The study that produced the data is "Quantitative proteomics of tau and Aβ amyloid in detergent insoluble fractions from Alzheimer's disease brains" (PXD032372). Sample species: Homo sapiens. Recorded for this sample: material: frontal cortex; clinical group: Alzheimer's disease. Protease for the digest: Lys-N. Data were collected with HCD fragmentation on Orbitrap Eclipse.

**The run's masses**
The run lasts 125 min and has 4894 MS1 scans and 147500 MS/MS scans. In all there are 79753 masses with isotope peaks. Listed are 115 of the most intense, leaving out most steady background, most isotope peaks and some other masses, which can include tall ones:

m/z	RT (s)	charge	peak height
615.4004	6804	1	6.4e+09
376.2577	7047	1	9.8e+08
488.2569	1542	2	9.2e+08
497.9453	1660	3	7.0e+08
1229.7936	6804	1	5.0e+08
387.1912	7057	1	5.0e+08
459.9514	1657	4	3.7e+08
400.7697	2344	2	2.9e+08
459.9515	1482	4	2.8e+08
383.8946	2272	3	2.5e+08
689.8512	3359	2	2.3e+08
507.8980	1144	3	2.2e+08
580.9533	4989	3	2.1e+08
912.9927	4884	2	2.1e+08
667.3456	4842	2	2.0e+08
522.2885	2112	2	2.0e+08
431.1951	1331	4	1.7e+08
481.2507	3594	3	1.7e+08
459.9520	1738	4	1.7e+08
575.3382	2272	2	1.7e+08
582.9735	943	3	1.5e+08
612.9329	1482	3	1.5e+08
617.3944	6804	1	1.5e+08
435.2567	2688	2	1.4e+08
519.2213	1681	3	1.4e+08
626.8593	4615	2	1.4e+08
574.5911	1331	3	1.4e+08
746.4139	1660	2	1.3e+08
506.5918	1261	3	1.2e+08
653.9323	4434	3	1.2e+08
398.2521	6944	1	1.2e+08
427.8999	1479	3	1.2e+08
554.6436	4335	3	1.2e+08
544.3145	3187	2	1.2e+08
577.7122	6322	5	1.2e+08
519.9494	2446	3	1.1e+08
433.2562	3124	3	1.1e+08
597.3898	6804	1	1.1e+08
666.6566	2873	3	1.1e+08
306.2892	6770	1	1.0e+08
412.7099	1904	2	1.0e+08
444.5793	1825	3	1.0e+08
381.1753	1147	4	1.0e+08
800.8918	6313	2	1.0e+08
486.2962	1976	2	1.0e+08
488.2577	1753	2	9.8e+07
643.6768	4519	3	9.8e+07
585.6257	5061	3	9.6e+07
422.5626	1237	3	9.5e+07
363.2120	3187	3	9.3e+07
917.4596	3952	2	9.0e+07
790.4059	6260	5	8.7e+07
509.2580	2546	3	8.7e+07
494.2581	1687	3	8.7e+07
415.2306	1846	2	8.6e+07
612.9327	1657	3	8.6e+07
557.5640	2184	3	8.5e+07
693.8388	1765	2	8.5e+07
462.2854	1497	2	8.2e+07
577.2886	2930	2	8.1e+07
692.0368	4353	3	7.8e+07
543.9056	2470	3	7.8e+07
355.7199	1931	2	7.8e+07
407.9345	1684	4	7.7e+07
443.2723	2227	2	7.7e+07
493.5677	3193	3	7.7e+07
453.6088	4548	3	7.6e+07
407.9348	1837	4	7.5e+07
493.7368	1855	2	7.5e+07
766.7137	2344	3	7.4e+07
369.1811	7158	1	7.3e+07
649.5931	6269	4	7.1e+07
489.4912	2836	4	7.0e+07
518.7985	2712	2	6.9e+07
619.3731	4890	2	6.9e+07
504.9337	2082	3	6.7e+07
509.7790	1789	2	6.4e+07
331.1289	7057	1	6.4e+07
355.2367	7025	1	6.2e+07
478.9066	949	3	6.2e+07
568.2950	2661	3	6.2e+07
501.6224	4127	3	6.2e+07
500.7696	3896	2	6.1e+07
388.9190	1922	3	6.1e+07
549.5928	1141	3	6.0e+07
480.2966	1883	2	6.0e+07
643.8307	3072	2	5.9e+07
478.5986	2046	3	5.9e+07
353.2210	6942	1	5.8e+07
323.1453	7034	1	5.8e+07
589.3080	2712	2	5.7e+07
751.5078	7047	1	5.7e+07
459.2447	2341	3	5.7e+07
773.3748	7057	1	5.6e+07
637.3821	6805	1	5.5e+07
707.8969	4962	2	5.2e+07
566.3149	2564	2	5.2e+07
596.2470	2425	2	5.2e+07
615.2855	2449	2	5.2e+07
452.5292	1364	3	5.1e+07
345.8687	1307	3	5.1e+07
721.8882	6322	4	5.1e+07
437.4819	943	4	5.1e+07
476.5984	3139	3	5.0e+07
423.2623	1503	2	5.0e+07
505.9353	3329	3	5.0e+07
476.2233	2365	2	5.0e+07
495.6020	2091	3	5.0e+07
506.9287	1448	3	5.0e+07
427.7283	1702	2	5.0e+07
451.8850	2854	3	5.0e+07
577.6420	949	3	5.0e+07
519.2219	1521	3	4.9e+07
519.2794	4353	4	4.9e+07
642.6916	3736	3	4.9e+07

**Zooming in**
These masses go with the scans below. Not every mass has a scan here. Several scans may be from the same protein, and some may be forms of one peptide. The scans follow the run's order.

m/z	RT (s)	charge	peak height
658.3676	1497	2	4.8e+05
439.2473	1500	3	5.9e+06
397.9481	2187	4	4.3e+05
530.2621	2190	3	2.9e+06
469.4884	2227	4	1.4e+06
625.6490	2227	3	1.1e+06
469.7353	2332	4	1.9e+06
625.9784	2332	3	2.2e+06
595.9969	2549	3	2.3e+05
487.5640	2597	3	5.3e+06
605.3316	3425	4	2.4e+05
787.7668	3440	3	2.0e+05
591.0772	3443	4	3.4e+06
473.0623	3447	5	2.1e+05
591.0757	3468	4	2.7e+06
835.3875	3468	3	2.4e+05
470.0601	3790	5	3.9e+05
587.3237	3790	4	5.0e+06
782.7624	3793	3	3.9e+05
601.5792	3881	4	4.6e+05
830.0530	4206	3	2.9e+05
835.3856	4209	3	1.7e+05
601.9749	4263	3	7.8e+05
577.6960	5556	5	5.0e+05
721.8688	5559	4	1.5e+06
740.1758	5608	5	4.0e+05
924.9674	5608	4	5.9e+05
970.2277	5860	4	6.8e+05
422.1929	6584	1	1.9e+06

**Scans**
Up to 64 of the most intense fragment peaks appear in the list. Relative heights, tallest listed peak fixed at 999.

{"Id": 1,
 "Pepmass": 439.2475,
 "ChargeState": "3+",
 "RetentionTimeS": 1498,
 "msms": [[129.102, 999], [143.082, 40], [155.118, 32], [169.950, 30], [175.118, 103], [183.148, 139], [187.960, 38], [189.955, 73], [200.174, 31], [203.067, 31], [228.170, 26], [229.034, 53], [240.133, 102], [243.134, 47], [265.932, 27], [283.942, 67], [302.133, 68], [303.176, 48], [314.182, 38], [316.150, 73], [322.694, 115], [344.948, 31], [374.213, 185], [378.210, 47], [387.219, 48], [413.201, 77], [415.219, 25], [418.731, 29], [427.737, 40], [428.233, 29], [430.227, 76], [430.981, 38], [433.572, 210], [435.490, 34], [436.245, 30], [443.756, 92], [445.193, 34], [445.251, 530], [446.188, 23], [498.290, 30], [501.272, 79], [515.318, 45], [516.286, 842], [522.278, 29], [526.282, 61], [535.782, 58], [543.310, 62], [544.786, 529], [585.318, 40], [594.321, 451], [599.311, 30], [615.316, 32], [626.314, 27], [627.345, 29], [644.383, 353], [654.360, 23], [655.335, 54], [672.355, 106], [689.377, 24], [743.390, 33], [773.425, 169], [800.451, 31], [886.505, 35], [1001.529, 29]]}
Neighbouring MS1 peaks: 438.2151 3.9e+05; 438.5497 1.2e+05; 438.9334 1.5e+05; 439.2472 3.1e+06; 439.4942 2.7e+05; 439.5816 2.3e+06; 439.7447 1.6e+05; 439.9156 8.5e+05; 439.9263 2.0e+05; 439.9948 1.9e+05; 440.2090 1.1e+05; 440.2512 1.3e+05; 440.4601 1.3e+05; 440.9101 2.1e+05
Assigned peaks: 516.286 (y5); 445.251 (y4); 544.786 (y10²⁺); 594.321 (y11²⁺); 644.383 (y6); 433.572 (parent-NH3³⁺); 374.213 (y3); 773.425 (y7); 322.694 (y6²⁺); 672.355 (b6); 175.118 (y1); 443.756 (y8²⁺); 501.272 (y9²⁺); 413.201 (b4-NH3); 430.227 (b4); 316.150 (internal SDL); 302.133 (internal VSD); 543.310 (b5); 526.282 (b5-NH3); 535.782 (y10-H2O²⁺); 655.335 (b6-NH3); 303.176 (y2); 387.219 (y7²⁺); 243.134 (internal LE); 378.210 (y7-H2O²⁺); 515.318 (a5); 143.082 (internal AA); 585.318 (y11-H2O²⁺); 427.737 (b8-NH3²⁺); 314.182 (y6-NH3²⁺); 886.505 (y8); 445.193 (internal SDLE); 200.174 (a2); 800.451 (b7); 203.067 (internal SD); 436.245 (b8²⁺); 1001.529 (y9); 228.170 (b2); 415.219 (internal VSDL)
Candidates:
- KVSDLEKAAAQR, near certain
From: Spectrin alpha chain, non-erythrocytic 1 (SPTAN1, Q13813)

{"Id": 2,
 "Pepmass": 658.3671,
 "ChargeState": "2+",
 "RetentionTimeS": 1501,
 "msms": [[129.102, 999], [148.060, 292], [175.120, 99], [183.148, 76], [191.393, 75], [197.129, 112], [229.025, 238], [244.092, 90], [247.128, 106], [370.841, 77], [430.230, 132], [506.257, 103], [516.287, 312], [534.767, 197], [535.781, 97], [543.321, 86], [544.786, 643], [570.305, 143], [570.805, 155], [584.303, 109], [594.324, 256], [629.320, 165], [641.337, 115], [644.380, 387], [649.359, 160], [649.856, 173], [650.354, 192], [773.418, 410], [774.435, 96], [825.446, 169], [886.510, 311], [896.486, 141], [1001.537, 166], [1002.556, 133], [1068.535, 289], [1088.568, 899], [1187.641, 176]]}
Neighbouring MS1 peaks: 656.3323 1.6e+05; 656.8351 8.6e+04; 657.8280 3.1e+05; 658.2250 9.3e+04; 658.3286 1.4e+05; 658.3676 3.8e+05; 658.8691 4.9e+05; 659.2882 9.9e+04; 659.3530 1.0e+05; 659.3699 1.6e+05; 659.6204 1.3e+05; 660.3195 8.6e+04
The same neutral mass as scan 1, at another charge and at about the same time. Shared peaks include that scan's y1, y5, y6, y7, y8, y9, y10²⁺ and y11²⁺.
Assigned peaks: 1088.568 (y10); 544.786 (y10²⁺); 773.418 (y7); 644.380 (y6); 516.287 (y5); 886.510 (y8); 594.324 (y11²⁺); 650.354 (parent-NH3²⁺ 13C); 1187.641 (y11); 649.856 (parent-NH3²⁺); 1001.537 (y9); 649.359 (parent-H2O²⁺); 430.230 (b4); 175.120 (y1); 535.781 (y10-H2O²⁺); 543.321 (b5)
Candidates:
- KVSDLEKAAAQR, near certain
From: Spectrin alpha chain, non-erythrocytic 1 (SPTAN1, Q13813)

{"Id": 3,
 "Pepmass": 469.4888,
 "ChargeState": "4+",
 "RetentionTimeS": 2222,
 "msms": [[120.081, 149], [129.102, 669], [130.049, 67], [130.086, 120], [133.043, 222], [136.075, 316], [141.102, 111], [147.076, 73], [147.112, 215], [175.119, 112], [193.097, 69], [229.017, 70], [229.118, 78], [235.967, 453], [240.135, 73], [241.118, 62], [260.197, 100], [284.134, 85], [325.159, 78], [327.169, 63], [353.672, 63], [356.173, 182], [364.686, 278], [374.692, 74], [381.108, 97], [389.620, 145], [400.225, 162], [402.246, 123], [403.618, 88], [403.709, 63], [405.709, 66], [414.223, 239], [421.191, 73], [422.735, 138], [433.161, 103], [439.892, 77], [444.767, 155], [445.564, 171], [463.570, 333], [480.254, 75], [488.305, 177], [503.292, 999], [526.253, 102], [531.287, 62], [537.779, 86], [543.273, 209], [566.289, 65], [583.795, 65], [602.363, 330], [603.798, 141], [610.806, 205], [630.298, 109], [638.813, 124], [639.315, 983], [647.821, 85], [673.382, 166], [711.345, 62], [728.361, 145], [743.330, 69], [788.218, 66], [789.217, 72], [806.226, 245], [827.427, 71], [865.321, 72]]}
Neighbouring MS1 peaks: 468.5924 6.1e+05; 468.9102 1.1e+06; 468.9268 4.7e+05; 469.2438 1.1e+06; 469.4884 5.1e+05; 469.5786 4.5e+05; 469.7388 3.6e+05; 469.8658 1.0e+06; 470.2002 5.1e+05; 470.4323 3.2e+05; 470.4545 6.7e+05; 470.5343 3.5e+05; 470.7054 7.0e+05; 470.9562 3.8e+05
Assigned peaks: 129.102 (y1-H2O); 364.686 (b6²⁺); 414.223 (b7²⁺); 133.043 (imm C(cam)); 147.112 (y1); 356.173 (b6-NH3²⁺); 488.305 (y4); 673.382 (y6); 400.225 (b3); 728.361 (b6); 130.086 (y1-NH3); 630.298 (b11²⁺); 260.197 (y2); 827.427 (b7); 743.330 (b13-NH3²⁺); 405.709 (b7-NH3²⁺); 711.345 (b6-NH3)
Candidates:
- KDRVNDVC[Carbamidomethyl]TNGQDLIK, near certain
From: Spectrin alpha chain, non-erythrocytic 1 (SPTAN1, Q13813)

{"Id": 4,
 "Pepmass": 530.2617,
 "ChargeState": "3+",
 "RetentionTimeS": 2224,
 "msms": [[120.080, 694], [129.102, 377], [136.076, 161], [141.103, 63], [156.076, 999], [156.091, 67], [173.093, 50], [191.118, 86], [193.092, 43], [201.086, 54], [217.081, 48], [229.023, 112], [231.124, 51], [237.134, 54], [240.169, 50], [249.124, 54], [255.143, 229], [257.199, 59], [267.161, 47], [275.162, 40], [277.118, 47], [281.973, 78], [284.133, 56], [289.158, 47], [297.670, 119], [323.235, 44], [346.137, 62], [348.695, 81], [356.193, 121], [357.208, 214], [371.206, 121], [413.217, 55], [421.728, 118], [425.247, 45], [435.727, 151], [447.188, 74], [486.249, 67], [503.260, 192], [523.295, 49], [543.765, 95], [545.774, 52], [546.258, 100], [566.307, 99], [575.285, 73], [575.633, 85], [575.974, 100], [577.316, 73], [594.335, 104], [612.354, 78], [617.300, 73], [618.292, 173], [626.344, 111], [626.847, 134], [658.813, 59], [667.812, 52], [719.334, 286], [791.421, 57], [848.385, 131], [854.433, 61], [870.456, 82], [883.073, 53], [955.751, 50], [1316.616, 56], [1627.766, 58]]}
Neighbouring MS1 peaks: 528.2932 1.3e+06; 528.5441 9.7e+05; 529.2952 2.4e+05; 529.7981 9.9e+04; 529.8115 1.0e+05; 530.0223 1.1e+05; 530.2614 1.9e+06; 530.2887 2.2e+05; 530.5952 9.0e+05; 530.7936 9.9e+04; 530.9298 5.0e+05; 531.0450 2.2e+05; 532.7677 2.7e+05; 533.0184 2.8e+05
Assigned peaks: 156.076 (y1); 120.080 (imm F); 129.102 (b2²⁺); 719.334 (y6); 255.143 (y2); 503.260 (y4); 618.292 (y5); 435.727 (b7²⁺); 848.385 (y7); 356.193 (y3); 371.206 (b6²⁺); 297.670 (b5²⁺); 594.335 (b5); 543.765 (b9²⁺); 870.456 (b7); 617.300 (b10²⁺); 577.316 (b5-NH3); 486.249 (b8²⁺); 658.813 (b11-H2O²⁺); 257.199 (b2); 1316.616 (b11-H2O); 249.124 (internal FT); 201.086 (internal EA); 237.134 (y2-H2O); 667.812 (b11²⁺); 240.169 (b2-NH3); 173.093 (internal EA-CO); 523.295 (b4); 217.081 (internal TD); 289.158 (b5-NH3²⁺); 277.118 (internal FE)
Candidates:
- KKHEAFETDFTVH, near certain
From: Spectrin alpha chain, non-erythrocytic 1 (SPTAN1, Q13813)

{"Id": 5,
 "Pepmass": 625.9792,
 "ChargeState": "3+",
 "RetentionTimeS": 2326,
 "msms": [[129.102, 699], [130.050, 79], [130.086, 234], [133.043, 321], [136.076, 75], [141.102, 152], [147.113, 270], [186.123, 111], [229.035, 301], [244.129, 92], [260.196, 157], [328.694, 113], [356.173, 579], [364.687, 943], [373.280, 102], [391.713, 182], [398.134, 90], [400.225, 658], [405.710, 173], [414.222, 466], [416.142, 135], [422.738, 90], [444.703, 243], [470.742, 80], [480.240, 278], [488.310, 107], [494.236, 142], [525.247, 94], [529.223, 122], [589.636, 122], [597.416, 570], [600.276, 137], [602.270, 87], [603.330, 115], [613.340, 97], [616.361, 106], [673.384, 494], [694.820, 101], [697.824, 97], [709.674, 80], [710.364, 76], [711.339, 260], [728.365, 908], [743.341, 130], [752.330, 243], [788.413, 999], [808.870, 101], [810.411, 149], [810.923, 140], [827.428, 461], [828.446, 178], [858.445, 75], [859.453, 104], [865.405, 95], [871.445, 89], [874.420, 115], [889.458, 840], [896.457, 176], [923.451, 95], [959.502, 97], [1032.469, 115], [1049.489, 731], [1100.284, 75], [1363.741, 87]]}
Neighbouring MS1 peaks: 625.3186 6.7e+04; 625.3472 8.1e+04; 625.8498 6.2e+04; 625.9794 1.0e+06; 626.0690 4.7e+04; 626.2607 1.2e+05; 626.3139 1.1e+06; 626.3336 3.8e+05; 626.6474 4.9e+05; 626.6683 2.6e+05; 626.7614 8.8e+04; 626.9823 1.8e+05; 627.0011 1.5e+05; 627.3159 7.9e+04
Relative to scan 3, the neutral mass is about 0.99 Da heavier. The peaks in common include scan 3's b6, b6²⁺, b7, b7²⁺, y1, y2, y4 and y6.
Assigned peaks: 788.413 (y7); 364.687 (b6²⁺); 728.365 (b6); 889.458 (y8); 1049.489 (y9); 129.102 (y1-H2O); 400.225 (b3); 356.173 (b6-NH3²⁺); 673.384 (y6); 414.222 (b7²⁺); 827.428 (b7); 133.043 (imm C(cam)); 147.113 (y1); 711.339 (b6-NH3); 752.330 (b13²⁺); 130.086 (y1-NH3); 405.710 (b7-NH3²⁺); 260.196 (y2); 810.411 (b7-NH3); 494.236 (b8²⁺); 416.142 (internal N[Deamidated]GQD); 874.420 (y15²⁺); 1032.469 (y9-NH3); 488.310 (y4); 616.361 (y5); 373.280 (y3); 694.820 (b12²⁺); 808.870 (b14²⁺); 613.340 (b5); 865.405 (b15²⁺); 525.247 (y9²⁺); 244.129 (b2); 871.445 (y8-H2O); 602.270 (b10²⁺); 710.364 (b6-H2O)
Candidates:
- KDRVNDVC[Carbamidomethyl]TN[Deamidated]GQDLIK, near certain
From: Spectrin alpha chain, non-erythrocytic 1 (SPTAN1, Q13813)

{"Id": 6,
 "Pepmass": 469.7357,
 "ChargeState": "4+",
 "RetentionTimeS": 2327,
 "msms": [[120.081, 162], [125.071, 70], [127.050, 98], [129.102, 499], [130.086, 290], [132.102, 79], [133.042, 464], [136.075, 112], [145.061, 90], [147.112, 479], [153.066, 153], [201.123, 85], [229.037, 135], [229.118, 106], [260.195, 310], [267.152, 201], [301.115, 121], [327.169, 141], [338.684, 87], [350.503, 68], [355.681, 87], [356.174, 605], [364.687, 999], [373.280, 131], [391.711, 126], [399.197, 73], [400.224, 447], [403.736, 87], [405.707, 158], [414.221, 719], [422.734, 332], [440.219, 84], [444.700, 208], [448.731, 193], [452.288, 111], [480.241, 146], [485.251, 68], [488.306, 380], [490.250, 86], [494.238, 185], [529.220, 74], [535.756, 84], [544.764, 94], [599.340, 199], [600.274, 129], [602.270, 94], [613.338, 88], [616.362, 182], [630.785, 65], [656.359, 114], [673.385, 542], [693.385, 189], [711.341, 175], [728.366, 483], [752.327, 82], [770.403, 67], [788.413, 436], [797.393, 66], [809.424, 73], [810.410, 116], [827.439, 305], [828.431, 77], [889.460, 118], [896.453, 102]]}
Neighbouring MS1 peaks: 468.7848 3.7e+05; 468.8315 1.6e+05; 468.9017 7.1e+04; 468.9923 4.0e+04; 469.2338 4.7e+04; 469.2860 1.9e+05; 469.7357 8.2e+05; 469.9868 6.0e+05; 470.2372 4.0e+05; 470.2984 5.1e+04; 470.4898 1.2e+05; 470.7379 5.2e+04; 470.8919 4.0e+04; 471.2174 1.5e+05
Same neutral mass as scan 5, at another charge and at about the same time. The peaks in common include that scan's y1, y2, y3, y4, y5, y6, y7 and y8.
Assigned peaks: 364.687 (b6²⁺); 414.221 (b7²⁺); 356.174 (b6-NH3²⁺); 673.385 (y6); 129.102 (y1-H2O); 728.366 (b6); 147.112 (y1); 133.042 (imm C(cam)); 400.224 (b3); 788.413 (y7); 488.306 (y4); 260.195 (y2); 827.439 (b7); 130.086 (y1-NH3); 599.340 (y5-NH3); 494.238 (b8²⁺); 616.362 (y5); 711.341 (b6-NH3); 405.707 (b7-NH3²⁺); 373.280 (y3); 301.115 (internal N[Deamidated]GQ); 889.460 (y8); 810.410 (b7-NH3); 656.359 (y6-NH3); 229.118 (internal DL); 602.270 (b10²⁺); 544.764 (b9²⁺); 613.338 (b5); 355.681 (b6-H2O²⁺); 201.123 (internal DL-CO); 535.756 (b9-H2O²⁺); 752.327 (b13²⁺); 809.424 (b7-H2O); 770.403 (y7-H2O); 630.785 (b11²⁺)
Candidates:
- KDRVNDVC[Carbamidomethyl]TN[Deamidated]GQDLIK, near certain
From: Spectrin alpha chain, non-erythrocytic 1 (SPTAN1, Q13813)

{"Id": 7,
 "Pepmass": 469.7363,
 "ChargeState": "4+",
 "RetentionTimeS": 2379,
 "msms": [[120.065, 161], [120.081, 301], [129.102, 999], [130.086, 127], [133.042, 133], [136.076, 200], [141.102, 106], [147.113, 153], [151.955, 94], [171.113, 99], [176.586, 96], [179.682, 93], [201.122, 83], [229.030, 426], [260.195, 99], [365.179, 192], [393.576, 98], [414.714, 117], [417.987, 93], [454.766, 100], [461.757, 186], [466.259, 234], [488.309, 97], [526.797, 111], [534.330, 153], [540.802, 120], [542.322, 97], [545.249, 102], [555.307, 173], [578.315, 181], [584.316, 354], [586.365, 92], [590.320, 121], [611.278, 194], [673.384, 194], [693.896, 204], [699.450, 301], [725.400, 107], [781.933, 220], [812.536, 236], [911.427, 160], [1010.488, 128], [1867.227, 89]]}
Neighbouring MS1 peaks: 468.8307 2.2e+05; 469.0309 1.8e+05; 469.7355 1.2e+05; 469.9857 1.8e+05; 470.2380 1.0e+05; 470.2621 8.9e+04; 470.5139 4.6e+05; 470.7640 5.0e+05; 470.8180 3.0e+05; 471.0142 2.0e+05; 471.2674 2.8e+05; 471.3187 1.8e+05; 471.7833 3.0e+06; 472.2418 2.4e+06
Same neutral mass as scan 5, at another charge. A modification may sit on another residue here, which would move the fragments between the two sites. The peaks in common include scan 5's y1, y2, y4 and y6.
Assigned peaks: 129.102 (y1-H2O); 673.384 (y6); 365.179 (b6²⁺); 147.113 (y1); 133.042 (imm C(cam)); 130.086 (y1-NH3); 414.714 (b7²⁺); 545.249 (b9²⁺); 260.195 (y2); 488.309 (y4)
Candidates:
- KDRVN[Deamidated]DVC[Carbamidomethyl]TNGQDLIK, very likely
From: Spectrin alpha chain, non-erythrocytic 1 (SPTAN1, Q13813)

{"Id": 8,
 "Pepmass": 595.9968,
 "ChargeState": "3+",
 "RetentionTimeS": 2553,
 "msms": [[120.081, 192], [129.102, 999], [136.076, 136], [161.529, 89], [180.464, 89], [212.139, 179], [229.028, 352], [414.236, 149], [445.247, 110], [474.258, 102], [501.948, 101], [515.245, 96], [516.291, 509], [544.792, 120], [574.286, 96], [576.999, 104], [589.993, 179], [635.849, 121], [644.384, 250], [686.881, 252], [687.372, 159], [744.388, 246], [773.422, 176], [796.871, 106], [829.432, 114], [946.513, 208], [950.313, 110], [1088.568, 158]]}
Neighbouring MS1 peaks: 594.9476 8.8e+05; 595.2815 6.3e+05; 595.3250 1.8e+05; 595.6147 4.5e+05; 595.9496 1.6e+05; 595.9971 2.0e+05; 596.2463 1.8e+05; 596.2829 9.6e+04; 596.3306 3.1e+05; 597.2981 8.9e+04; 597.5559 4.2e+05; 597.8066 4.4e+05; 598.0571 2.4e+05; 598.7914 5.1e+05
Relative to scan 1, the neutral mass is about 470.25 Da heavier. The peaks in common include scan 1's y4, y5, y6, y7 and y10²⁺. Moved by the same mass, divided by the ion's charge: scan 1's y11²⁺ to 829.432 (y16²⁺ here).
Assigned peaks: 516.291 (y5); 686.881 (y13²⁺); 644.384 (y6); 744.388 (y14²⁺); 589.993 (parent-H2O³⁺); 773.422 (y7); 1088.568 (y10); 414.236 (b4); 635.849 (b12²⁺); 544.792 (y10²⁺); 829.432 (y16²⁺); 445.247 (y4)
Candidates:
- KGLN[Deamidated]GKVSDLEKAAAQR, near certain
From: Spectrin alpha chain, non-erythrocytic 1 (SPTAN1, Q13813)

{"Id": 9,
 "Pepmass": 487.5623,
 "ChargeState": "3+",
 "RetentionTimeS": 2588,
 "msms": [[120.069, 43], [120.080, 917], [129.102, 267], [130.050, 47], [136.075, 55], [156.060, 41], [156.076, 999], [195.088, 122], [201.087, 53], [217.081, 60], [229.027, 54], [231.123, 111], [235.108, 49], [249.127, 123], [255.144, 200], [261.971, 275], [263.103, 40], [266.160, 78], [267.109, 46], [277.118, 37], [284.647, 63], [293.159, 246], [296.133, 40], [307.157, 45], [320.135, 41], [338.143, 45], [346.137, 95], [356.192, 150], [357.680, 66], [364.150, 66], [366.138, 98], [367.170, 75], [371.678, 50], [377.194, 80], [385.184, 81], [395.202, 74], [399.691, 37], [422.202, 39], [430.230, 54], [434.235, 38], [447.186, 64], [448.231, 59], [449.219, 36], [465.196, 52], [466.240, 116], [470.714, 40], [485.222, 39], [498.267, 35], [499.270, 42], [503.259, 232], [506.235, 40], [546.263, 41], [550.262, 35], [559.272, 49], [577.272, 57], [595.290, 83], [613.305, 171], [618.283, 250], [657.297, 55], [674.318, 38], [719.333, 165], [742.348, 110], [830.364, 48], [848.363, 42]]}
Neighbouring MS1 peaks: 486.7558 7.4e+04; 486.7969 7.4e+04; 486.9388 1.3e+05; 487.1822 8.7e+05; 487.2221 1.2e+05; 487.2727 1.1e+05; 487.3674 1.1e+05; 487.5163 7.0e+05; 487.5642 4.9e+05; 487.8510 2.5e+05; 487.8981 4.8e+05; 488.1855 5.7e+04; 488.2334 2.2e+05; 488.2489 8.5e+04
Compared with scan 4, the neutral mass is about 128.10 Da lighter. Recurring here: that scan's y1, y2, y3, y4, y5 and y6. Moved by the same mass, divided by the ion's charge: that scan's b4 to 395.202 (b3 here), b5 to 466.240 (b4 here), b6²⁺ to 307.157 (b5²⁺ here), b7 to 742.348 (b6 here), b7²⁺ to 371.678 (b6²⁺ here).
Assigned peaks: 156.076 (y1); 120.080 (imm F); 618.283 (y5); 503.259 (y4); 255.144 (y2); 613.305 (b5); 719.333 (y6); 356.192 (y3); 466.240 (b4); 742.348 (b6); 346.137 (internal TDF-H2O); 595.290 (b5-H2O); 377.194 (b3-H2O); 266.160 (b2); 395.202 (b3); 364.150 (internal TDF); 217.081 (internal TD); 448.231 (b4-H2O); 201.087 (internal EA); 465.196 (internal TDFT); 371.678 (b6²⁺); 235.108 (internal DF-CO); 830.364 (y7-H2O); 267.109 (internal HE); 338.143 (internal HEA); 307.157 (b5²⁺); 320.135 (internal HEA-H2O); 470.714 (b8-H2O²⁺); 263.103 (internal DF); 422.202 (b7²⁺); 277.118 (internal FE)
Candidates:
- KHEAFETDFTVH, near certain
From: Spectrin alpha chain, non-erythrocytic 1 (SPTAN1, Q13813)

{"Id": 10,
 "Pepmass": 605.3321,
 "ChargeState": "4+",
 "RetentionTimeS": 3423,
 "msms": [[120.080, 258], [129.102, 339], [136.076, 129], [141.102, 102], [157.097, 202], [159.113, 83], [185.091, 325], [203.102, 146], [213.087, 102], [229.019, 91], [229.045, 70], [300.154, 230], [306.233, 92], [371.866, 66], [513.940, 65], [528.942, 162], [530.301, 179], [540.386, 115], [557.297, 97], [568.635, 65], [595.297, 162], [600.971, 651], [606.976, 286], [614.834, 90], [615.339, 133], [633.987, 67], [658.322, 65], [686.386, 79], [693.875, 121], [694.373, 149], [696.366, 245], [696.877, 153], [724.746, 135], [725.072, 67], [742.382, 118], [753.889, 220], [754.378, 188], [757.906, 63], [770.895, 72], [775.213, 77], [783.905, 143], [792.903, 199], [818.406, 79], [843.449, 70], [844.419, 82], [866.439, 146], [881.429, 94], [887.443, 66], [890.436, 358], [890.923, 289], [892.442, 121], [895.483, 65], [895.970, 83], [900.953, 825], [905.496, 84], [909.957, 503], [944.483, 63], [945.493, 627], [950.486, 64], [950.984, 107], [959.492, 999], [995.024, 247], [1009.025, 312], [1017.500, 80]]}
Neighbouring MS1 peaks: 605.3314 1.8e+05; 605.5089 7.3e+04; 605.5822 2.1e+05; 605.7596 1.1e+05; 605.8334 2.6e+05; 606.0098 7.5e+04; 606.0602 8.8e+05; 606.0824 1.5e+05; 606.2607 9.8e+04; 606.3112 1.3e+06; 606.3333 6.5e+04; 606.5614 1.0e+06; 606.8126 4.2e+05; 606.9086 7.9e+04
Assigned peaks: 890.436 (y16²⁺); 1009.025 (b18²⁺); 696.366 (y12²⁺); 753.889 (y13²⁺); 530.301 (y4); 694.373 (b12-NH3²⁺ 13C); 615.339 (b11-H2O²⁺); 136.076 (imm Y); 693.875 (b12-NH3²⁺); 540.386 (b4); 881.429 (y16-H2O²⁺); 614.834 (y11²⁺); 818.406 (y14²⁺); 686.386 (y6); 895.483 (b16²⁺)
Candidates:
- KK[Carbamidomethyl]LLVGSEDYGRDLTGVQNLR, likely
- K[Carbamidomethyl]KLLVGSEDYGRDLTGVQNLR, long shot
The site of the modification is ambiguous.
From: Spectrin alpha chain, non-erythrocytic 1 (SPTAN1, Q13813), if the peptide is right

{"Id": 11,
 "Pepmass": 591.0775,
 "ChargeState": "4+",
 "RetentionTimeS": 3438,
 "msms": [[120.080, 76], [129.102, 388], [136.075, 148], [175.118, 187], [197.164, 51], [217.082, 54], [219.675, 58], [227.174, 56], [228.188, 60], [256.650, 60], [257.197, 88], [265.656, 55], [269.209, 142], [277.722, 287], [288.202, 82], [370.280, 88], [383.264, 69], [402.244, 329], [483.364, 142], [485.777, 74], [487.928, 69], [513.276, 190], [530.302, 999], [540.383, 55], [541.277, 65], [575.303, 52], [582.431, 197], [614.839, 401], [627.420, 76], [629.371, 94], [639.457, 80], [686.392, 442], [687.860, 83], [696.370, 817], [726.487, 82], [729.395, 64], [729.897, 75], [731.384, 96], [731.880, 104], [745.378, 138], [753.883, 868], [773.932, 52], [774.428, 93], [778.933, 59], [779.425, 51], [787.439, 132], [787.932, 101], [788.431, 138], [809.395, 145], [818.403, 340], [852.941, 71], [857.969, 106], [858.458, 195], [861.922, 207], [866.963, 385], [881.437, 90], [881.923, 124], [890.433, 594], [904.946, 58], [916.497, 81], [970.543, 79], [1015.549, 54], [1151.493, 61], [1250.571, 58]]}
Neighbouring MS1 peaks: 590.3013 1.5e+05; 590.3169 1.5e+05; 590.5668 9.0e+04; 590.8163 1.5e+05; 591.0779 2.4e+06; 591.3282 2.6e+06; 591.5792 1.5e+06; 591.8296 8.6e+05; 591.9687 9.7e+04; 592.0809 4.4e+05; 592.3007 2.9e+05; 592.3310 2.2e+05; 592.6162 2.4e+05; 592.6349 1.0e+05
Assigned peaks: 530.302 (y4); 753.883 (y13²⁺); 696.370 (y12²⁺); 890.433 (y16²⁺); 686.392 (y6); 614.839 (y11²⁺); 129.102 (b2²⁺); 866.963 (b16²⁺); 818.403 (y14²⁺); 402.244 (y3); 861.922 (y15²⁺); 582.431 (b5); 513.276 (y4-NH3); 175.118 (y1); 136.075 (imm Y); 809.395 (y14-H2O²⁺); 483.364 (b4); 788.431 (b14²⁺ 13C); 745.378 (y13-NH3²⁺); 787.439 (y7); 881.923 (y16-NH3²⁺); 731.880 (b13²⁺ 13C); 787.932 (b14²⁺); 731.384 (b13²⁺); 629.371 (y5); 370.280 (b3); 257.197 (b2); 687.860 (y12-NH3²⁺); 288.202 (y2); 726.487 (b7); 916.497 (b17²⁺); 639.457 (b6); 485.777 (b9²⁺); 383.264 (internal LLVG); 487.928 (b13³⁺); 227.174 (internal LL); 265.656 (y4²⁺); 1015.549 (y9); 217.082 (internal SE)
Candidates:
- KKLLVGSEDYGRDLTGVQNLR, near certain
From: Spectrin alpha chain, non-erythrocytic 1 (SPTAN1, Q13813)

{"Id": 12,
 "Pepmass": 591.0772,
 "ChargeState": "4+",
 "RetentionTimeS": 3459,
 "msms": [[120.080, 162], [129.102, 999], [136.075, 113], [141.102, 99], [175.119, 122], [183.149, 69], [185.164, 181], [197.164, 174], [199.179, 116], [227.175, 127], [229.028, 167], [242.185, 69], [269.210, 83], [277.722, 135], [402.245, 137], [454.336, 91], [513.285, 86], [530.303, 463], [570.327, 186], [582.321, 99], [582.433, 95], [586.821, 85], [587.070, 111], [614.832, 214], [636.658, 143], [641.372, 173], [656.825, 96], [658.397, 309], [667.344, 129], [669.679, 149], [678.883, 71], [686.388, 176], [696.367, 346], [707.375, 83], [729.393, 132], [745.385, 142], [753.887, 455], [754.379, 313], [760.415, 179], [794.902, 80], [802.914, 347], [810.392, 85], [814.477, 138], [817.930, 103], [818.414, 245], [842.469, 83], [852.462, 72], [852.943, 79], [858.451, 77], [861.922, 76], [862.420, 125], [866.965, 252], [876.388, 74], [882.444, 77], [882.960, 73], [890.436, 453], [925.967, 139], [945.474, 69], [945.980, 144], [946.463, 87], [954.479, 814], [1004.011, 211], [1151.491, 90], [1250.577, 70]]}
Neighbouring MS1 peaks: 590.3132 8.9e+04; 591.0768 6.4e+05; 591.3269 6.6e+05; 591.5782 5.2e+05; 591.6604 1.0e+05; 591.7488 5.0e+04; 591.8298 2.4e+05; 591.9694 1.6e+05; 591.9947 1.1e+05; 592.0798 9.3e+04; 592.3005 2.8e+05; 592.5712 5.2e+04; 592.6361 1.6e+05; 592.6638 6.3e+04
Assigned peaks: 129.102 (y1-H2O); 954.479 (y17²⁺); 802.914 (b15²⁺); 658.397 (y5); 1004.011 (y18²⁺); 760.415 (y13²⁺); 641.372 (y5-NH3); 669.679 (y18³⁺); 945.980 (y17-NH3²⁺); 636.658 (y17³⁺); 925.967 (y16²⁺); 814.477 (y7); 667.344 (b12²⁺); 136.075 (imm Y); 587.070 (parent-NH3⁴⁺ 13C); 817.930 (y14²⁺); 454.336 (b4); 586.821 (parent-NH3⁴⁺); 707.375 (y19³⁺); 842.469 (b8); 882.444 (y15²⁺); 852.462 (b16²⁺); 678.883 (y12²⁺); 945.474 (y17-H2O²⁺); 242.185 (b2)
Candidates:
- KLLVGSEDYGRDLTGVQNLRK, very likely
- KKLLVGSEDYGRDLTGVQNLR, long shot
More than one peptide fits the precursor and some of the fragments.
From: Spectrin alpha chain, non-erythrocytic 1 (SPTAN1, Q13813)

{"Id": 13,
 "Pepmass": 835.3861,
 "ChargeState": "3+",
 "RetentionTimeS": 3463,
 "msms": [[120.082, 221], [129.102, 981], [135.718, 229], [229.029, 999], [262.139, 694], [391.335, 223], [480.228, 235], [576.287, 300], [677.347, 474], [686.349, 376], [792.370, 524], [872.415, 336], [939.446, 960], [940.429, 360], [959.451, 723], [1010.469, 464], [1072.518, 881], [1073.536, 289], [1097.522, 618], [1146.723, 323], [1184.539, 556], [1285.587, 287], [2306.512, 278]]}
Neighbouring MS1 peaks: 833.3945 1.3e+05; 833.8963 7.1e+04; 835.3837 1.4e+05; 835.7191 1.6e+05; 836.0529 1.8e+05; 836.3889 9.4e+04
Assigned peaks: 939.446 (y8); 1072.518 (b10); 959.451 (b9); 262.139 (y2); 1097.522 (y10); 1184.539 (y11); 792.370 (y7); 677.347 (y6); 1010.469 (y9); 686.349 (b6); 872.415 (b8); 1285.587 (y12); 480.228 (b9²⁺); 120.082 (imm F)
Candidates:
- KDLNSQADSLM[Oxidation]TSSAFDTSQVKD, near certain
From: Spectrin alpha chain, non-erythrocytic 1 (SPTAN1, Q13813)

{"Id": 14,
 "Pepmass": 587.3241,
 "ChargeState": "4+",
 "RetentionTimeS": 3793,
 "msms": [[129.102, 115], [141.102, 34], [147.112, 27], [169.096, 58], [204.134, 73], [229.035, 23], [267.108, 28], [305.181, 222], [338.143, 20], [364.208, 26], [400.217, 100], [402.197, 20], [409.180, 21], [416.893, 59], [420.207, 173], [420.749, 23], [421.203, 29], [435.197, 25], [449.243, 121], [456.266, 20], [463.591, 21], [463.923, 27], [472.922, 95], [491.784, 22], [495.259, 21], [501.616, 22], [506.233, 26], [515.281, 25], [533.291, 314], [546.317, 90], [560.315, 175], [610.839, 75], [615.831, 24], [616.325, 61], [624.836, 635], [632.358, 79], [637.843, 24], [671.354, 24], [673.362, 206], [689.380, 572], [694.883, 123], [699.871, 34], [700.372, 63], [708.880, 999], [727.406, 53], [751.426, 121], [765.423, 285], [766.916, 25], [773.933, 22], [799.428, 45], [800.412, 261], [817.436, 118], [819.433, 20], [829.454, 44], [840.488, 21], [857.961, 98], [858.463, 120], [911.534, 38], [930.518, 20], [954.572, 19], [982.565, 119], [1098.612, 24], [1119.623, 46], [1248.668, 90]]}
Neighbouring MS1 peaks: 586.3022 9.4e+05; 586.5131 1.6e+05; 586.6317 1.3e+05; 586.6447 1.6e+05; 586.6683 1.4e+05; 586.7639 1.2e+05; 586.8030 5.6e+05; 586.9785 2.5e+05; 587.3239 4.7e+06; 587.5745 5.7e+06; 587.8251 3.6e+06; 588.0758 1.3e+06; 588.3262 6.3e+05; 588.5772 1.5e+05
Assigned peaks: 708.880 (b13²⁺); 624.836 (b11²⁺); 689.380 (y7); 533.291 (y5); 765.423 (b14²⁺); 800.412 (y8-NH3); 305.181 (y3); 673.362 (b12²⁺); 560.315 (b10²⁺); 420.207 (y4); 449.243 (b12³⁺); 858.463 (b16²⁺ 13C); 982.565 (b9); 817.436 (y8); 129.102 (y1-H2O); 400.217 (y8-H2O²⁺); 857.961 (b16²⁺); 472.922 (b13³⁺); 1248.668 (b11); 632.358 (y6); 204.134 (y2); 700.372 (b13-NH3²⁺); 616.325 (b11-NH3²⁺); 416.893 (b11³⁺); 169.096 (internal PA); 727.406 (b6); 1119.623 (b10); 799.428 (y8-H2O); 829.454 (b15²⁺); 911.534 (b8); 699.871 (b13-H2O²⁺); 141.102 (internal PA-CO); 267.108 (internal HE); 147.112 (y1); 364.208 (b6²⁺); 515.281 (y5-H2O); 435.197 (internal AHEP); 1098.612 (y11); 615.831 (b11-H2O²⁺); 420.749 (b7²⁺); 491.784 (b9²⁺); 409.180 (internal AAHE); 840.488 (b7); 338.143 (internal AHE); 456.266 (b8²⁺); 930.518 (y9); 402.197 (y4-H2O); 954.572 (a9)
Candidates:
- KRLEAELAAHEPAIQGVLDTGK, near certain
From: Spectrin alpha chain, non-erythrocytic 1 (SPTAN1, Q13813)

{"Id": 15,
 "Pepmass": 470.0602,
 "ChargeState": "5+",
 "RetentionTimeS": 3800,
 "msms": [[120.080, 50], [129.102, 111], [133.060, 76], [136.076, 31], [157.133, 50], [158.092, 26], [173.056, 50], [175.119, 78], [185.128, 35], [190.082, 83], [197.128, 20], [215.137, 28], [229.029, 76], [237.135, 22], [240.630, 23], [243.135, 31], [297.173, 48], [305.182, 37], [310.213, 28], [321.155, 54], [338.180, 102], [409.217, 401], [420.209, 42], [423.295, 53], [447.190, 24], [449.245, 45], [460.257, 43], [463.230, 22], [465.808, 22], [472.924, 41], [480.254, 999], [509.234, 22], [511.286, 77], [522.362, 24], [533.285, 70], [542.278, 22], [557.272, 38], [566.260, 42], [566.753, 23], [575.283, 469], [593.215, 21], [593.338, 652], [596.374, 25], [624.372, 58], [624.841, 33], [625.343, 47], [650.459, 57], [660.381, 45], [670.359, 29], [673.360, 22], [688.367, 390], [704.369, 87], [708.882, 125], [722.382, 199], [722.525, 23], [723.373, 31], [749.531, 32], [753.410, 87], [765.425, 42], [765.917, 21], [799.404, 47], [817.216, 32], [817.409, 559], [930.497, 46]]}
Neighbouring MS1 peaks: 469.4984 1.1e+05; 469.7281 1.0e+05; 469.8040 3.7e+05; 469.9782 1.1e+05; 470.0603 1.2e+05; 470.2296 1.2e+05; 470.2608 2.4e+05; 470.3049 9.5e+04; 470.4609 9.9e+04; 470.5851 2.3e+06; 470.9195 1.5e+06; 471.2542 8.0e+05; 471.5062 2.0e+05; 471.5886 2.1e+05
Same neutral mass as scan 14, at another charge and at about the same time. The peaks in common include scan 14's b12²⁺, b12³⁺, b13²⁺, b13³⁺, b14²⁺, y3, y4 and y5.
Assigned peaks: 409.217 (y8²⁺); 708.882 (b13²⁺); 129.102 (y1-H2O); 533.285 (y5); 625.343 (b11²⁺ 13C); 449.245 (b12³⁺); 420.209 (y4); 765.425 (b14²⁺); 472.924 (b13³⁺); 305.182 (y3); 624.841 (b11²⁺); 673.360 (b12²⁺)
Candidates:
- KRLEAELAAHEPAIQGVLDTGK, very likely
From: Spectrin alpha chain, non-erythrocytic 1 (SPTAN1, Q13813)

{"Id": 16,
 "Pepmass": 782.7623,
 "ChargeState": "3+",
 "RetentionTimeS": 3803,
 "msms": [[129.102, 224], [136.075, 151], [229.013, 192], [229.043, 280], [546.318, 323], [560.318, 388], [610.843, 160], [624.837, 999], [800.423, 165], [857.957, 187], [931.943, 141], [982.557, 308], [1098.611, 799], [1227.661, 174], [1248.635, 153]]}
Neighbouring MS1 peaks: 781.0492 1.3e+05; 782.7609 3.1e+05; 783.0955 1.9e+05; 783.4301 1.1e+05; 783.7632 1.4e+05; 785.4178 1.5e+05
The same neutral mass as scan 14, at another charge and at about the same time. Recurring here: that scan's b9, b10²⁺, b11²⁺, b16²⁺ and y11.
Assigned peaks: 624.837 (b11²⁺); 1098.611 (y11); 560.318 (b10²⁺); 982.557 (b9); 129.102 (y1-H2O); 857.957 (b16²⁺); 1227.661 (y12); 800.423 (y8-NH3)
Candidates:
- KRLEAELAAHEPAIQGVLDTGK, toss-up
From: Spectrin alpha chain, non-erythrocytic 1 (SPTAN1, Q13813), if the peptide is right

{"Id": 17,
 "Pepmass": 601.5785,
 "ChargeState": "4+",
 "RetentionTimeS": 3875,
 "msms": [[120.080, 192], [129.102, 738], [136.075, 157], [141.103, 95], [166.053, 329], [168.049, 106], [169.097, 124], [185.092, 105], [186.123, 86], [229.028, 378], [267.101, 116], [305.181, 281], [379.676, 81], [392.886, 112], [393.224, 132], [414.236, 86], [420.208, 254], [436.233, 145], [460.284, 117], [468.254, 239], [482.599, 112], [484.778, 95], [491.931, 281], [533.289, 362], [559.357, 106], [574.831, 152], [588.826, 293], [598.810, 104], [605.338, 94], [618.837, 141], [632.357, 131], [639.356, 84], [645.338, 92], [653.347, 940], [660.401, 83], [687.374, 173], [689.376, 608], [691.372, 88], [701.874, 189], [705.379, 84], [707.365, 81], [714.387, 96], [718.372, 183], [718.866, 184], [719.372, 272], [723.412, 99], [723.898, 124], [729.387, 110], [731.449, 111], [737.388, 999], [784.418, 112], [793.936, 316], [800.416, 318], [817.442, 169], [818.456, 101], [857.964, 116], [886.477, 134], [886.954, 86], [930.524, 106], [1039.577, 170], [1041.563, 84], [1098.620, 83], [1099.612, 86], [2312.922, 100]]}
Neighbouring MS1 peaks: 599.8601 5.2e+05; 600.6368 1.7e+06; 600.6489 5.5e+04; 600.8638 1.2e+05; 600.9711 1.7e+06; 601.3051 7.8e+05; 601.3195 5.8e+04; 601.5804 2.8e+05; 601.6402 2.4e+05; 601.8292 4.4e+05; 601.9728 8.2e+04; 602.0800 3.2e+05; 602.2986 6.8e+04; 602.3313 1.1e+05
Assigned peaks: 737.388 (b13²⁺); 653.347 (b11²⁺); 129.102 (y1-H2O); 689.376 (y7); 533.289 (y5); 800.416 (y8-NH3); 793.936 (b14²⁺); 588.826 (b10²⁺); 305.181 (y3); 491.931 (b13³⁺); 420.208 (y4); 468.254 (b12³⁺); 701.874 (b12²⁺); 718.372 (y14²⁺); 1039.577 (b9); 817.442 (y8); 886.477 (b16²⁺); 393.224 (internal LAAH); 632.357 (y6); 169.097 (internal PA); 857.964 (b15²⁺); 784.418 (b6); 392.886 (b10³⁺); 930.524 (y9); 484.778 (b8²⁺); 141.103 (internal PA-CO); 605.338 (y12-H2O²⁺); 186.123 (y2-H2O); 1041.563 (b19-NH3²⁺); 1098.620 (y11)
Candidates:
- K[Carbamidomethyl]RLEAELAAHEPAIQGVLDTGK, toss-up
- KRLEAE[Carbamidomethyl]LAAHEPAIQGVLDTGK, long shot
- KRLE[Carbamidomethyl]AELAAHEPAIQGVLDTGK, long shot
- [Carbamidomethyl]-KRLEAELAAHEPAIQGVLDTGK, long shot
The site of the modification is ambiguous.
From: Spectrin alpha chain, non-erythrocytic 1 (SPTAN1, Q13813)

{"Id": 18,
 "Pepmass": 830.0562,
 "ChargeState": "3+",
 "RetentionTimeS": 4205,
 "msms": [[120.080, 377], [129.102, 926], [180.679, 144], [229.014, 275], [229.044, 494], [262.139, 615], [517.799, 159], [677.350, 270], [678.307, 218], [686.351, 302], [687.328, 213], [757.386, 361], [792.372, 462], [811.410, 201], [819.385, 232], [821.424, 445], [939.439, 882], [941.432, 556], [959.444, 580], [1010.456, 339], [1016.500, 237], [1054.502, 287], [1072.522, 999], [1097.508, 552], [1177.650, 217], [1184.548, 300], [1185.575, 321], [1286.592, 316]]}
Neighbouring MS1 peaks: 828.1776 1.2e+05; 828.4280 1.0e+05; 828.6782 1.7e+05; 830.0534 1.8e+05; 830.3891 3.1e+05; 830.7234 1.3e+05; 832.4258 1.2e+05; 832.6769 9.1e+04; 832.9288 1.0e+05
Compared with scan 13, this peptide measures about 15.99 Da lighter. Shared peaks include scan 13's b9, b10, y2, y6, y7, y8, y10 and y11.
Assigned peaks: 1072.522 (b10); 939.439 (y8); 262.139 (y2); 959.444 (b9); 941.432 (b9-H2O); 1097.508 (y10); 792.372 (y7); 120.080 (imm F); 757.386 (b7); 1185.575 (b11-H2O); 1286.592 (b12-H2O); 686.351 (b6); 1184.548 (y11); 1054.502 (b10-H2O); 677.350 (y6); 687.328 (b13-H2O²⁺)
Candidates:
- KDLNSQADSLMTSSAFDTSQVKD, very likely
From: Spectrin alpha chain, non-erythrocytic 1 (SPTAN1, Q13813)

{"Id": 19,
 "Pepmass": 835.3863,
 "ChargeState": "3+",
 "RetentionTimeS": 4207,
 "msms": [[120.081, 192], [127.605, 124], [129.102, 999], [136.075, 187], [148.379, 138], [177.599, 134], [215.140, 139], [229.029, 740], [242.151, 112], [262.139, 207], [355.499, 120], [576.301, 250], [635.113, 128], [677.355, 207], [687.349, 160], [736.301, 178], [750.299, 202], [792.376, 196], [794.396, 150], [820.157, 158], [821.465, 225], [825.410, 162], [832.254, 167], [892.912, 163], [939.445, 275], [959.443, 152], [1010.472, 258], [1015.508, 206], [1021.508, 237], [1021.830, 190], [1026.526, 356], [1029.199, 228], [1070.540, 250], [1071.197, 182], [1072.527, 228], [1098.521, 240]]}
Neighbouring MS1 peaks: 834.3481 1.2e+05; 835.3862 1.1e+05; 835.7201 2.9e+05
The same precursor as scan 13, but 12 min later. The peaks in common include that scan's b9, b10, y2, y6, y7, y8 and y9.
Assigned peaks: 939.445 (y8); 1010.472 (y9); 576.301 (y5); 1072.527 (b10); 677.355 (y6); 262.139 (y2); 792.376 (y7); 120.081 (imm F); 959.443 (b9)
Candidates:
- KDLNSQADSLM[Oxidation]TSSAFDTSQVKD, very likely
From: Spectrin alpha chain, non-erythrocytic 1 (SPTAN1, Q13813)

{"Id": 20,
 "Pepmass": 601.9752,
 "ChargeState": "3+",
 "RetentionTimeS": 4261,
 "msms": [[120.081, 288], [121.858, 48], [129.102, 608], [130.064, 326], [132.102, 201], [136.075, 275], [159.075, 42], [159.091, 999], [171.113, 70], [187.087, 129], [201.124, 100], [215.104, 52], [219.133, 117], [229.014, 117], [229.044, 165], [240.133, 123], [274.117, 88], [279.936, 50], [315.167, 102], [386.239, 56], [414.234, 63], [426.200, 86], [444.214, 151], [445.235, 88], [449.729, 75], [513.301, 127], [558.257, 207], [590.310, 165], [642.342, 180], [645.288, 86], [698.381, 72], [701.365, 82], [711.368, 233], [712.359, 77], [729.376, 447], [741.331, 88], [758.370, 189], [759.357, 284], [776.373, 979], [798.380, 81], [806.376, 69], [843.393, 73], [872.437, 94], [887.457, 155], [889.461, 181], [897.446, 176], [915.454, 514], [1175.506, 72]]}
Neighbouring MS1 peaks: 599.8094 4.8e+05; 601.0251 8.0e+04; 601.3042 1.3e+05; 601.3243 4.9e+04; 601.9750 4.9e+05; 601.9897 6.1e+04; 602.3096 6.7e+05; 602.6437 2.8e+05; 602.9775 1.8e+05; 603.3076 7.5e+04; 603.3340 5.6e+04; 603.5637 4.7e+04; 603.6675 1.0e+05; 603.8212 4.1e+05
Assigned peaks: 159.091 (imm W); 776.373 (y7); 915.454 (b8); 729.376 (b7); 759.357 (y7-NH3); 711.368 (b7-H2O); 132.102 (y1); 758.370 (y7-H2O); 889.461 (y8); 642.342 (b6); 897.446 (b8-H2O); 590.310 (y5); 887.457 (a8); 444.214 (y4-H2O); 513.301 (b5); 219.133 (y2); 315.167 (b3); 201.124 (y2-H2O); 872.437 (y8-NH3); 445.235 (y8²⁺); 274.117 (internal SW); 712.359 (b7-NH3); 171.113 (internal IG); 414.234 (b4); 386.239 (a4); 215.104 (internal DV)
Candidates:
- KADVVESWIGEKENSL, near certain
From: Spectrin alpha chain, non-erythrocytic 1 (SPTAN1, Q13813)

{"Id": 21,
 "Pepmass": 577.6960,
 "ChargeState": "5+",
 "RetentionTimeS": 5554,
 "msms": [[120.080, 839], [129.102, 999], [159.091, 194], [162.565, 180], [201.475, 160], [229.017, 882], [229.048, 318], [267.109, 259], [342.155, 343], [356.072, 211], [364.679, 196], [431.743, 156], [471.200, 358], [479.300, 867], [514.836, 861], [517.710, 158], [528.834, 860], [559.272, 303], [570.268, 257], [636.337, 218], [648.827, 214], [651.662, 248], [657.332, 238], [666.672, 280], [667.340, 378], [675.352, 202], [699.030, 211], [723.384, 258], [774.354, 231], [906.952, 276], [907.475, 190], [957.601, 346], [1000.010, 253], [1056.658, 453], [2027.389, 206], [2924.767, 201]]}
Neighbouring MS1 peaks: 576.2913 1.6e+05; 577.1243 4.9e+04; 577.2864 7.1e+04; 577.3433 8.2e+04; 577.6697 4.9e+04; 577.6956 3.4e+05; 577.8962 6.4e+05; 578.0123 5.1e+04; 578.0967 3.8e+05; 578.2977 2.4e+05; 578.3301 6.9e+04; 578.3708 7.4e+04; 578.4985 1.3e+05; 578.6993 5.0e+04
Assigned peaks: 120.080 (imm F); 471.200 (y3); 342.155 (y2); 559.272 (b5); 666.672 (y16³⁺); 906.952 (y14²⁺); 723.384 (b19³⁺); 570.268 (y4); 657.332 (y10²⁺); 774.354 (b7); 648.827 (y10-NH3²⁺); 159.091 (imm W)
Candidates:
- KLSDDNTIGKEEIQQRLAQFVEHW, very likely
From: Spectrin alpha chain, non-erythrocytic 1 (SPTAN1, Q13813)

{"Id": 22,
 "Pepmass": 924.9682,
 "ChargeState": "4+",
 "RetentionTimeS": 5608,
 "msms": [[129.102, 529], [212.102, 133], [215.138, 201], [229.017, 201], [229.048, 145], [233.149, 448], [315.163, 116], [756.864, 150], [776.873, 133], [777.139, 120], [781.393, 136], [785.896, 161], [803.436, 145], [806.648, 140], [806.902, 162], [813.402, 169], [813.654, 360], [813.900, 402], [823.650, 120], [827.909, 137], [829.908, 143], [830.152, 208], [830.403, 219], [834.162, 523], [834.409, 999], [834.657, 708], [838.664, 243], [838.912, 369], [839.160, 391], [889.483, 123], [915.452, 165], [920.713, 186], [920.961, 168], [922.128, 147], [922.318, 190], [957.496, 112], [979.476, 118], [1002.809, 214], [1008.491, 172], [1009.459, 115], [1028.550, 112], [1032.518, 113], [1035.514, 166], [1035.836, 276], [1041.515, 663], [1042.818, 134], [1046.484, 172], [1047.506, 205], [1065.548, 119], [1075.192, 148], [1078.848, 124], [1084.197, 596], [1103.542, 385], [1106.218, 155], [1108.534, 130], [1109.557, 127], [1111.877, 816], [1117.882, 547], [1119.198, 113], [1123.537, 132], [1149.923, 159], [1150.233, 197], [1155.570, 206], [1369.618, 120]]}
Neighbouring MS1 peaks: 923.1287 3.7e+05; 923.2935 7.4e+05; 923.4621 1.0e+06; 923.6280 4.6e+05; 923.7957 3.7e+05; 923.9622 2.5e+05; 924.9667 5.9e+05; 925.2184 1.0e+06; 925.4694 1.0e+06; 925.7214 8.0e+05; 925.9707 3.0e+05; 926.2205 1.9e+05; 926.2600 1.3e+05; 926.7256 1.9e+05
Assigned peaks: 1041.515 (b28³⁺); 1084.197 (b29³⁺); 1117.882 (b30³⁺); 233.149 (y2); 1155.570 (b31³⁺); 215.138 (y2-H2O); 920.713 (parent-NH3⁴⁺); 1008.491 (b27³⁺); 920.961 (parent-NH3⁴⁺ 13C); 915.452 (b8); 827.909 (b15-H2O²⁺); 1065.548 (b19²⁺); 979.476 (b26³⁺); 315.163 (b3); 957.496 (b17²⁺); 1028.550 (b9)
Candidates:
- KADVVESWIGEKENSLKTDDYGRDLSSVQTLLT, very likely
From: Spectrin alpha chain, non-erythrocytic 1 (SPTAN1, Q13813)

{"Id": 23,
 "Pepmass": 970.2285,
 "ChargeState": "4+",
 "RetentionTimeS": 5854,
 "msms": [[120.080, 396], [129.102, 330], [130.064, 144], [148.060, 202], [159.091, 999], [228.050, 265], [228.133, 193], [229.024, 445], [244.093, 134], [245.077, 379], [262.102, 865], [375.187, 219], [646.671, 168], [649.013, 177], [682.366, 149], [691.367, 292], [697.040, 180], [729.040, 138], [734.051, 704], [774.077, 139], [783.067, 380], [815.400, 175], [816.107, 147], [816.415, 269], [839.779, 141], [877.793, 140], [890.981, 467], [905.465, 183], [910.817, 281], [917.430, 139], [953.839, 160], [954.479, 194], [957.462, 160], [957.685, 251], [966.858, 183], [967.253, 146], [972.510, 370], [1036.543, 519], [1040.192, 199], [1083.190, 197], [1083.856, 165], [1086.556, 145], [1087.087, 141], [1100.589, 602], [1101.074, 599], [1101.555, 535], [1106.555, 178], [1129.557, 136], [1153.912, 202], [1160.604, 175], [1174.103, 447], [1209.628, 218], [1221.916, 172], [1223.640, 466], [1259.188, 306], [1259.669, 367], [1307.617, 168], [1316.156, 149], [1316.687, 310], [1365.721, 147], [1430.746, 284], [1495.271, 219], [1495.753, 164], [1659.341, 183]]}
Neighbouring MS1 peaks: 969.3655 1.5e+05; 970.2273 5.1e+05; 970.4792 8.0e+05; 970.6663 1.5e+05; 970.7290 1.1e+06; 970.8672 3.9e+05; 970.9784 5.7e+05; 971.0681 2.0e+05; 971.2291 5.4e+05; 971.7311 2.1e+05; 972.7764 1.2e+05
Assigned peaks: 159.091 (imm W); 262.102 (y2); 734.051 (b19³⁺); 1100.589 (b19²⁺); 1036.543 (b18²⁺); 890.981 (b16²⁺); 1223.640 (b21²⁺); 1174.103 (b20²⁺); 120.080 (b2-H2O²⁺); 783.067 (b20³⁺); 245.077 (y2-NH3); 972.510 (b17²⁺); 1259.188 (b22²⁺); 691.367 (b18³⁺); 910.817 (b24³⁺); 375.187 (y3); 148.060 (y1); 228.133 (internal IN); 1659.341 (b29²⁺); 1106.555 (b29³⁺); 953.839 (b25³⁺); 1365.721 (b24²⁺); 816.107 (b21³⁺); 839.779 (b22³⁺); 877.793 (b23³⁺); 244.093 (y2-H2O)
Candidates:
- KQLAAARGQRLEESLEYQQFVANVEEEEAWINE, very likely
From: Spectrin alpha chain, non-erythrocytic 1 (SPTAN1, Q13813)

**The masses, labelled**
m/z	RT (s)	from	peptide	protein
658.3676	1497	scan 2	KVSDLEKAAAQR	SPTAN1
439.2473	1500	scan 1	KVSDLEKAAAQR	SPTAN1
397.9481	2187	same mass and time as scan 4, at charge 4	KKHEAFETDFTVH	SPTAN1
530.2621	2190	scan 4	KKHEAFETDFTVH	SPTAN1
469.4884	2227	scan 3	KDRVNDVC[Carbamidomethyl]TNGQDLIK	SPTAN1
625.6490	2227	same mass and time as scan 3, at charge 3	KDRVNDVC[Carbamidomethyl]TNGQDLIK	SPTAN1
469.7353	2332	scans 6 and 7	KDRVNDVC[Carbamidomethyl]TN[Deamidated]GQDLIK	SPTAN1
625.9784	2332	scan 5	KDRVNDVC[Carbamidomethyl]TN[Deamidated]GQDLIK	SPTAN1
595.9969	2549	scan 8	KGLN[Deamidated]GKVSDLEKAAAQR	SPTAN1
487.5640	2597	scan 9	KHEAFETDFTVH	SPTAN1
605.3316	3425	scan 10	KK[Carbamidomethyl]LLVGSEDYGRDLTGVQNLR (uncertain)	SPTAN1, if the peptide is right
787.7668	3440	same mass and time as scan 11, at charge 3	KKLLVGSEDYGRDLTGVQNLR	SPTAN1
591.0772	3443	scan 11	KKLLVGSEDYGRDLTGVQNLR	SPTAN1
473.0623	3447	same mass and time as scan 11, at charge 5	KKLLVGSEDYGRDLTGVQNLR	SPTAN1
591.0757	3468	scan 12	KLLVGSEDYGRDLTGVQNLRK	SPTAN1
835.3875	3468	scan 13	KDLNSQADSLM[Oxidation]TSSAFDTSQVKD	SPTAN1
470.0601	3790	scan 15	KRLEAELAAHEPAIQGVLDTGK	SPTAN1
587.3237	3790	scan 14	KRLEAELAAHEPAIQGVLDTGK	SPTAN1
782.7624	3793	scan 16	KRLEAELAAHEPAIQGVLDTGK (uncertain)	SPTAN1, if the peptide is right
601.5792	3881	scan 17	K[Carbamidomethyl]RLEAELAAHEPAIQGVLDTGK (site uncertain)	SPTAN1
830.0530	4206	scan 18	KDLNSQADSLMTSSAFDTSQVKD	SPTAN1
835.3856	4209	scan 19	KDLNSQADSLM[Oxidation]TSSAFDTSQVKD	SPTAN1
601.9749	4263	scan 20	KADVVESWIGEKENSL	SPTAN1
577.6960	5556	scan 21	KLSDDNTIGKEEIQQRLAQFVEHW	SPTAN1
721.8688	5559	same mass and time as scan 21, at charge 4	KLSDDNTIGKEEIQQRLAQFVEHW	SPTAN1
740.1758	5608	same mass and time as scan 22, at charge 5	KADVVESWIGEKENSLKTDDYGRDLSSVQTLLT	SPTAN1
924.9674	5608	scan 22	KADVVESWIGEKENSLKTDDYGRDLSSVQTLLT	SPTAN1
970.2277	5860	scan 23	KQLAAARGQRLEESLEYQQFVANVEEEEAWINE	SPTAN1
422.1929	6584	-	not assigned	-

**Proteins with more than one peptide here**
- Scans 1, 2, 3, 4, 5, 6, 7, 8, 9, 11, 12, 13, 14, 15, 17, 18, 19, 20, 21, 22 and 23: 13 peptides of Spectrin alpha chain, non-erythrocytic 1 (SPTAN1, Q13813). These scans cover residues 1715-1737, 1783-1804, 1807-1852, 1856-1888, 1910-1938, 1952-1968 and 1984-2016 of its 2472 residues. Scans 10 and 16 may belong here too.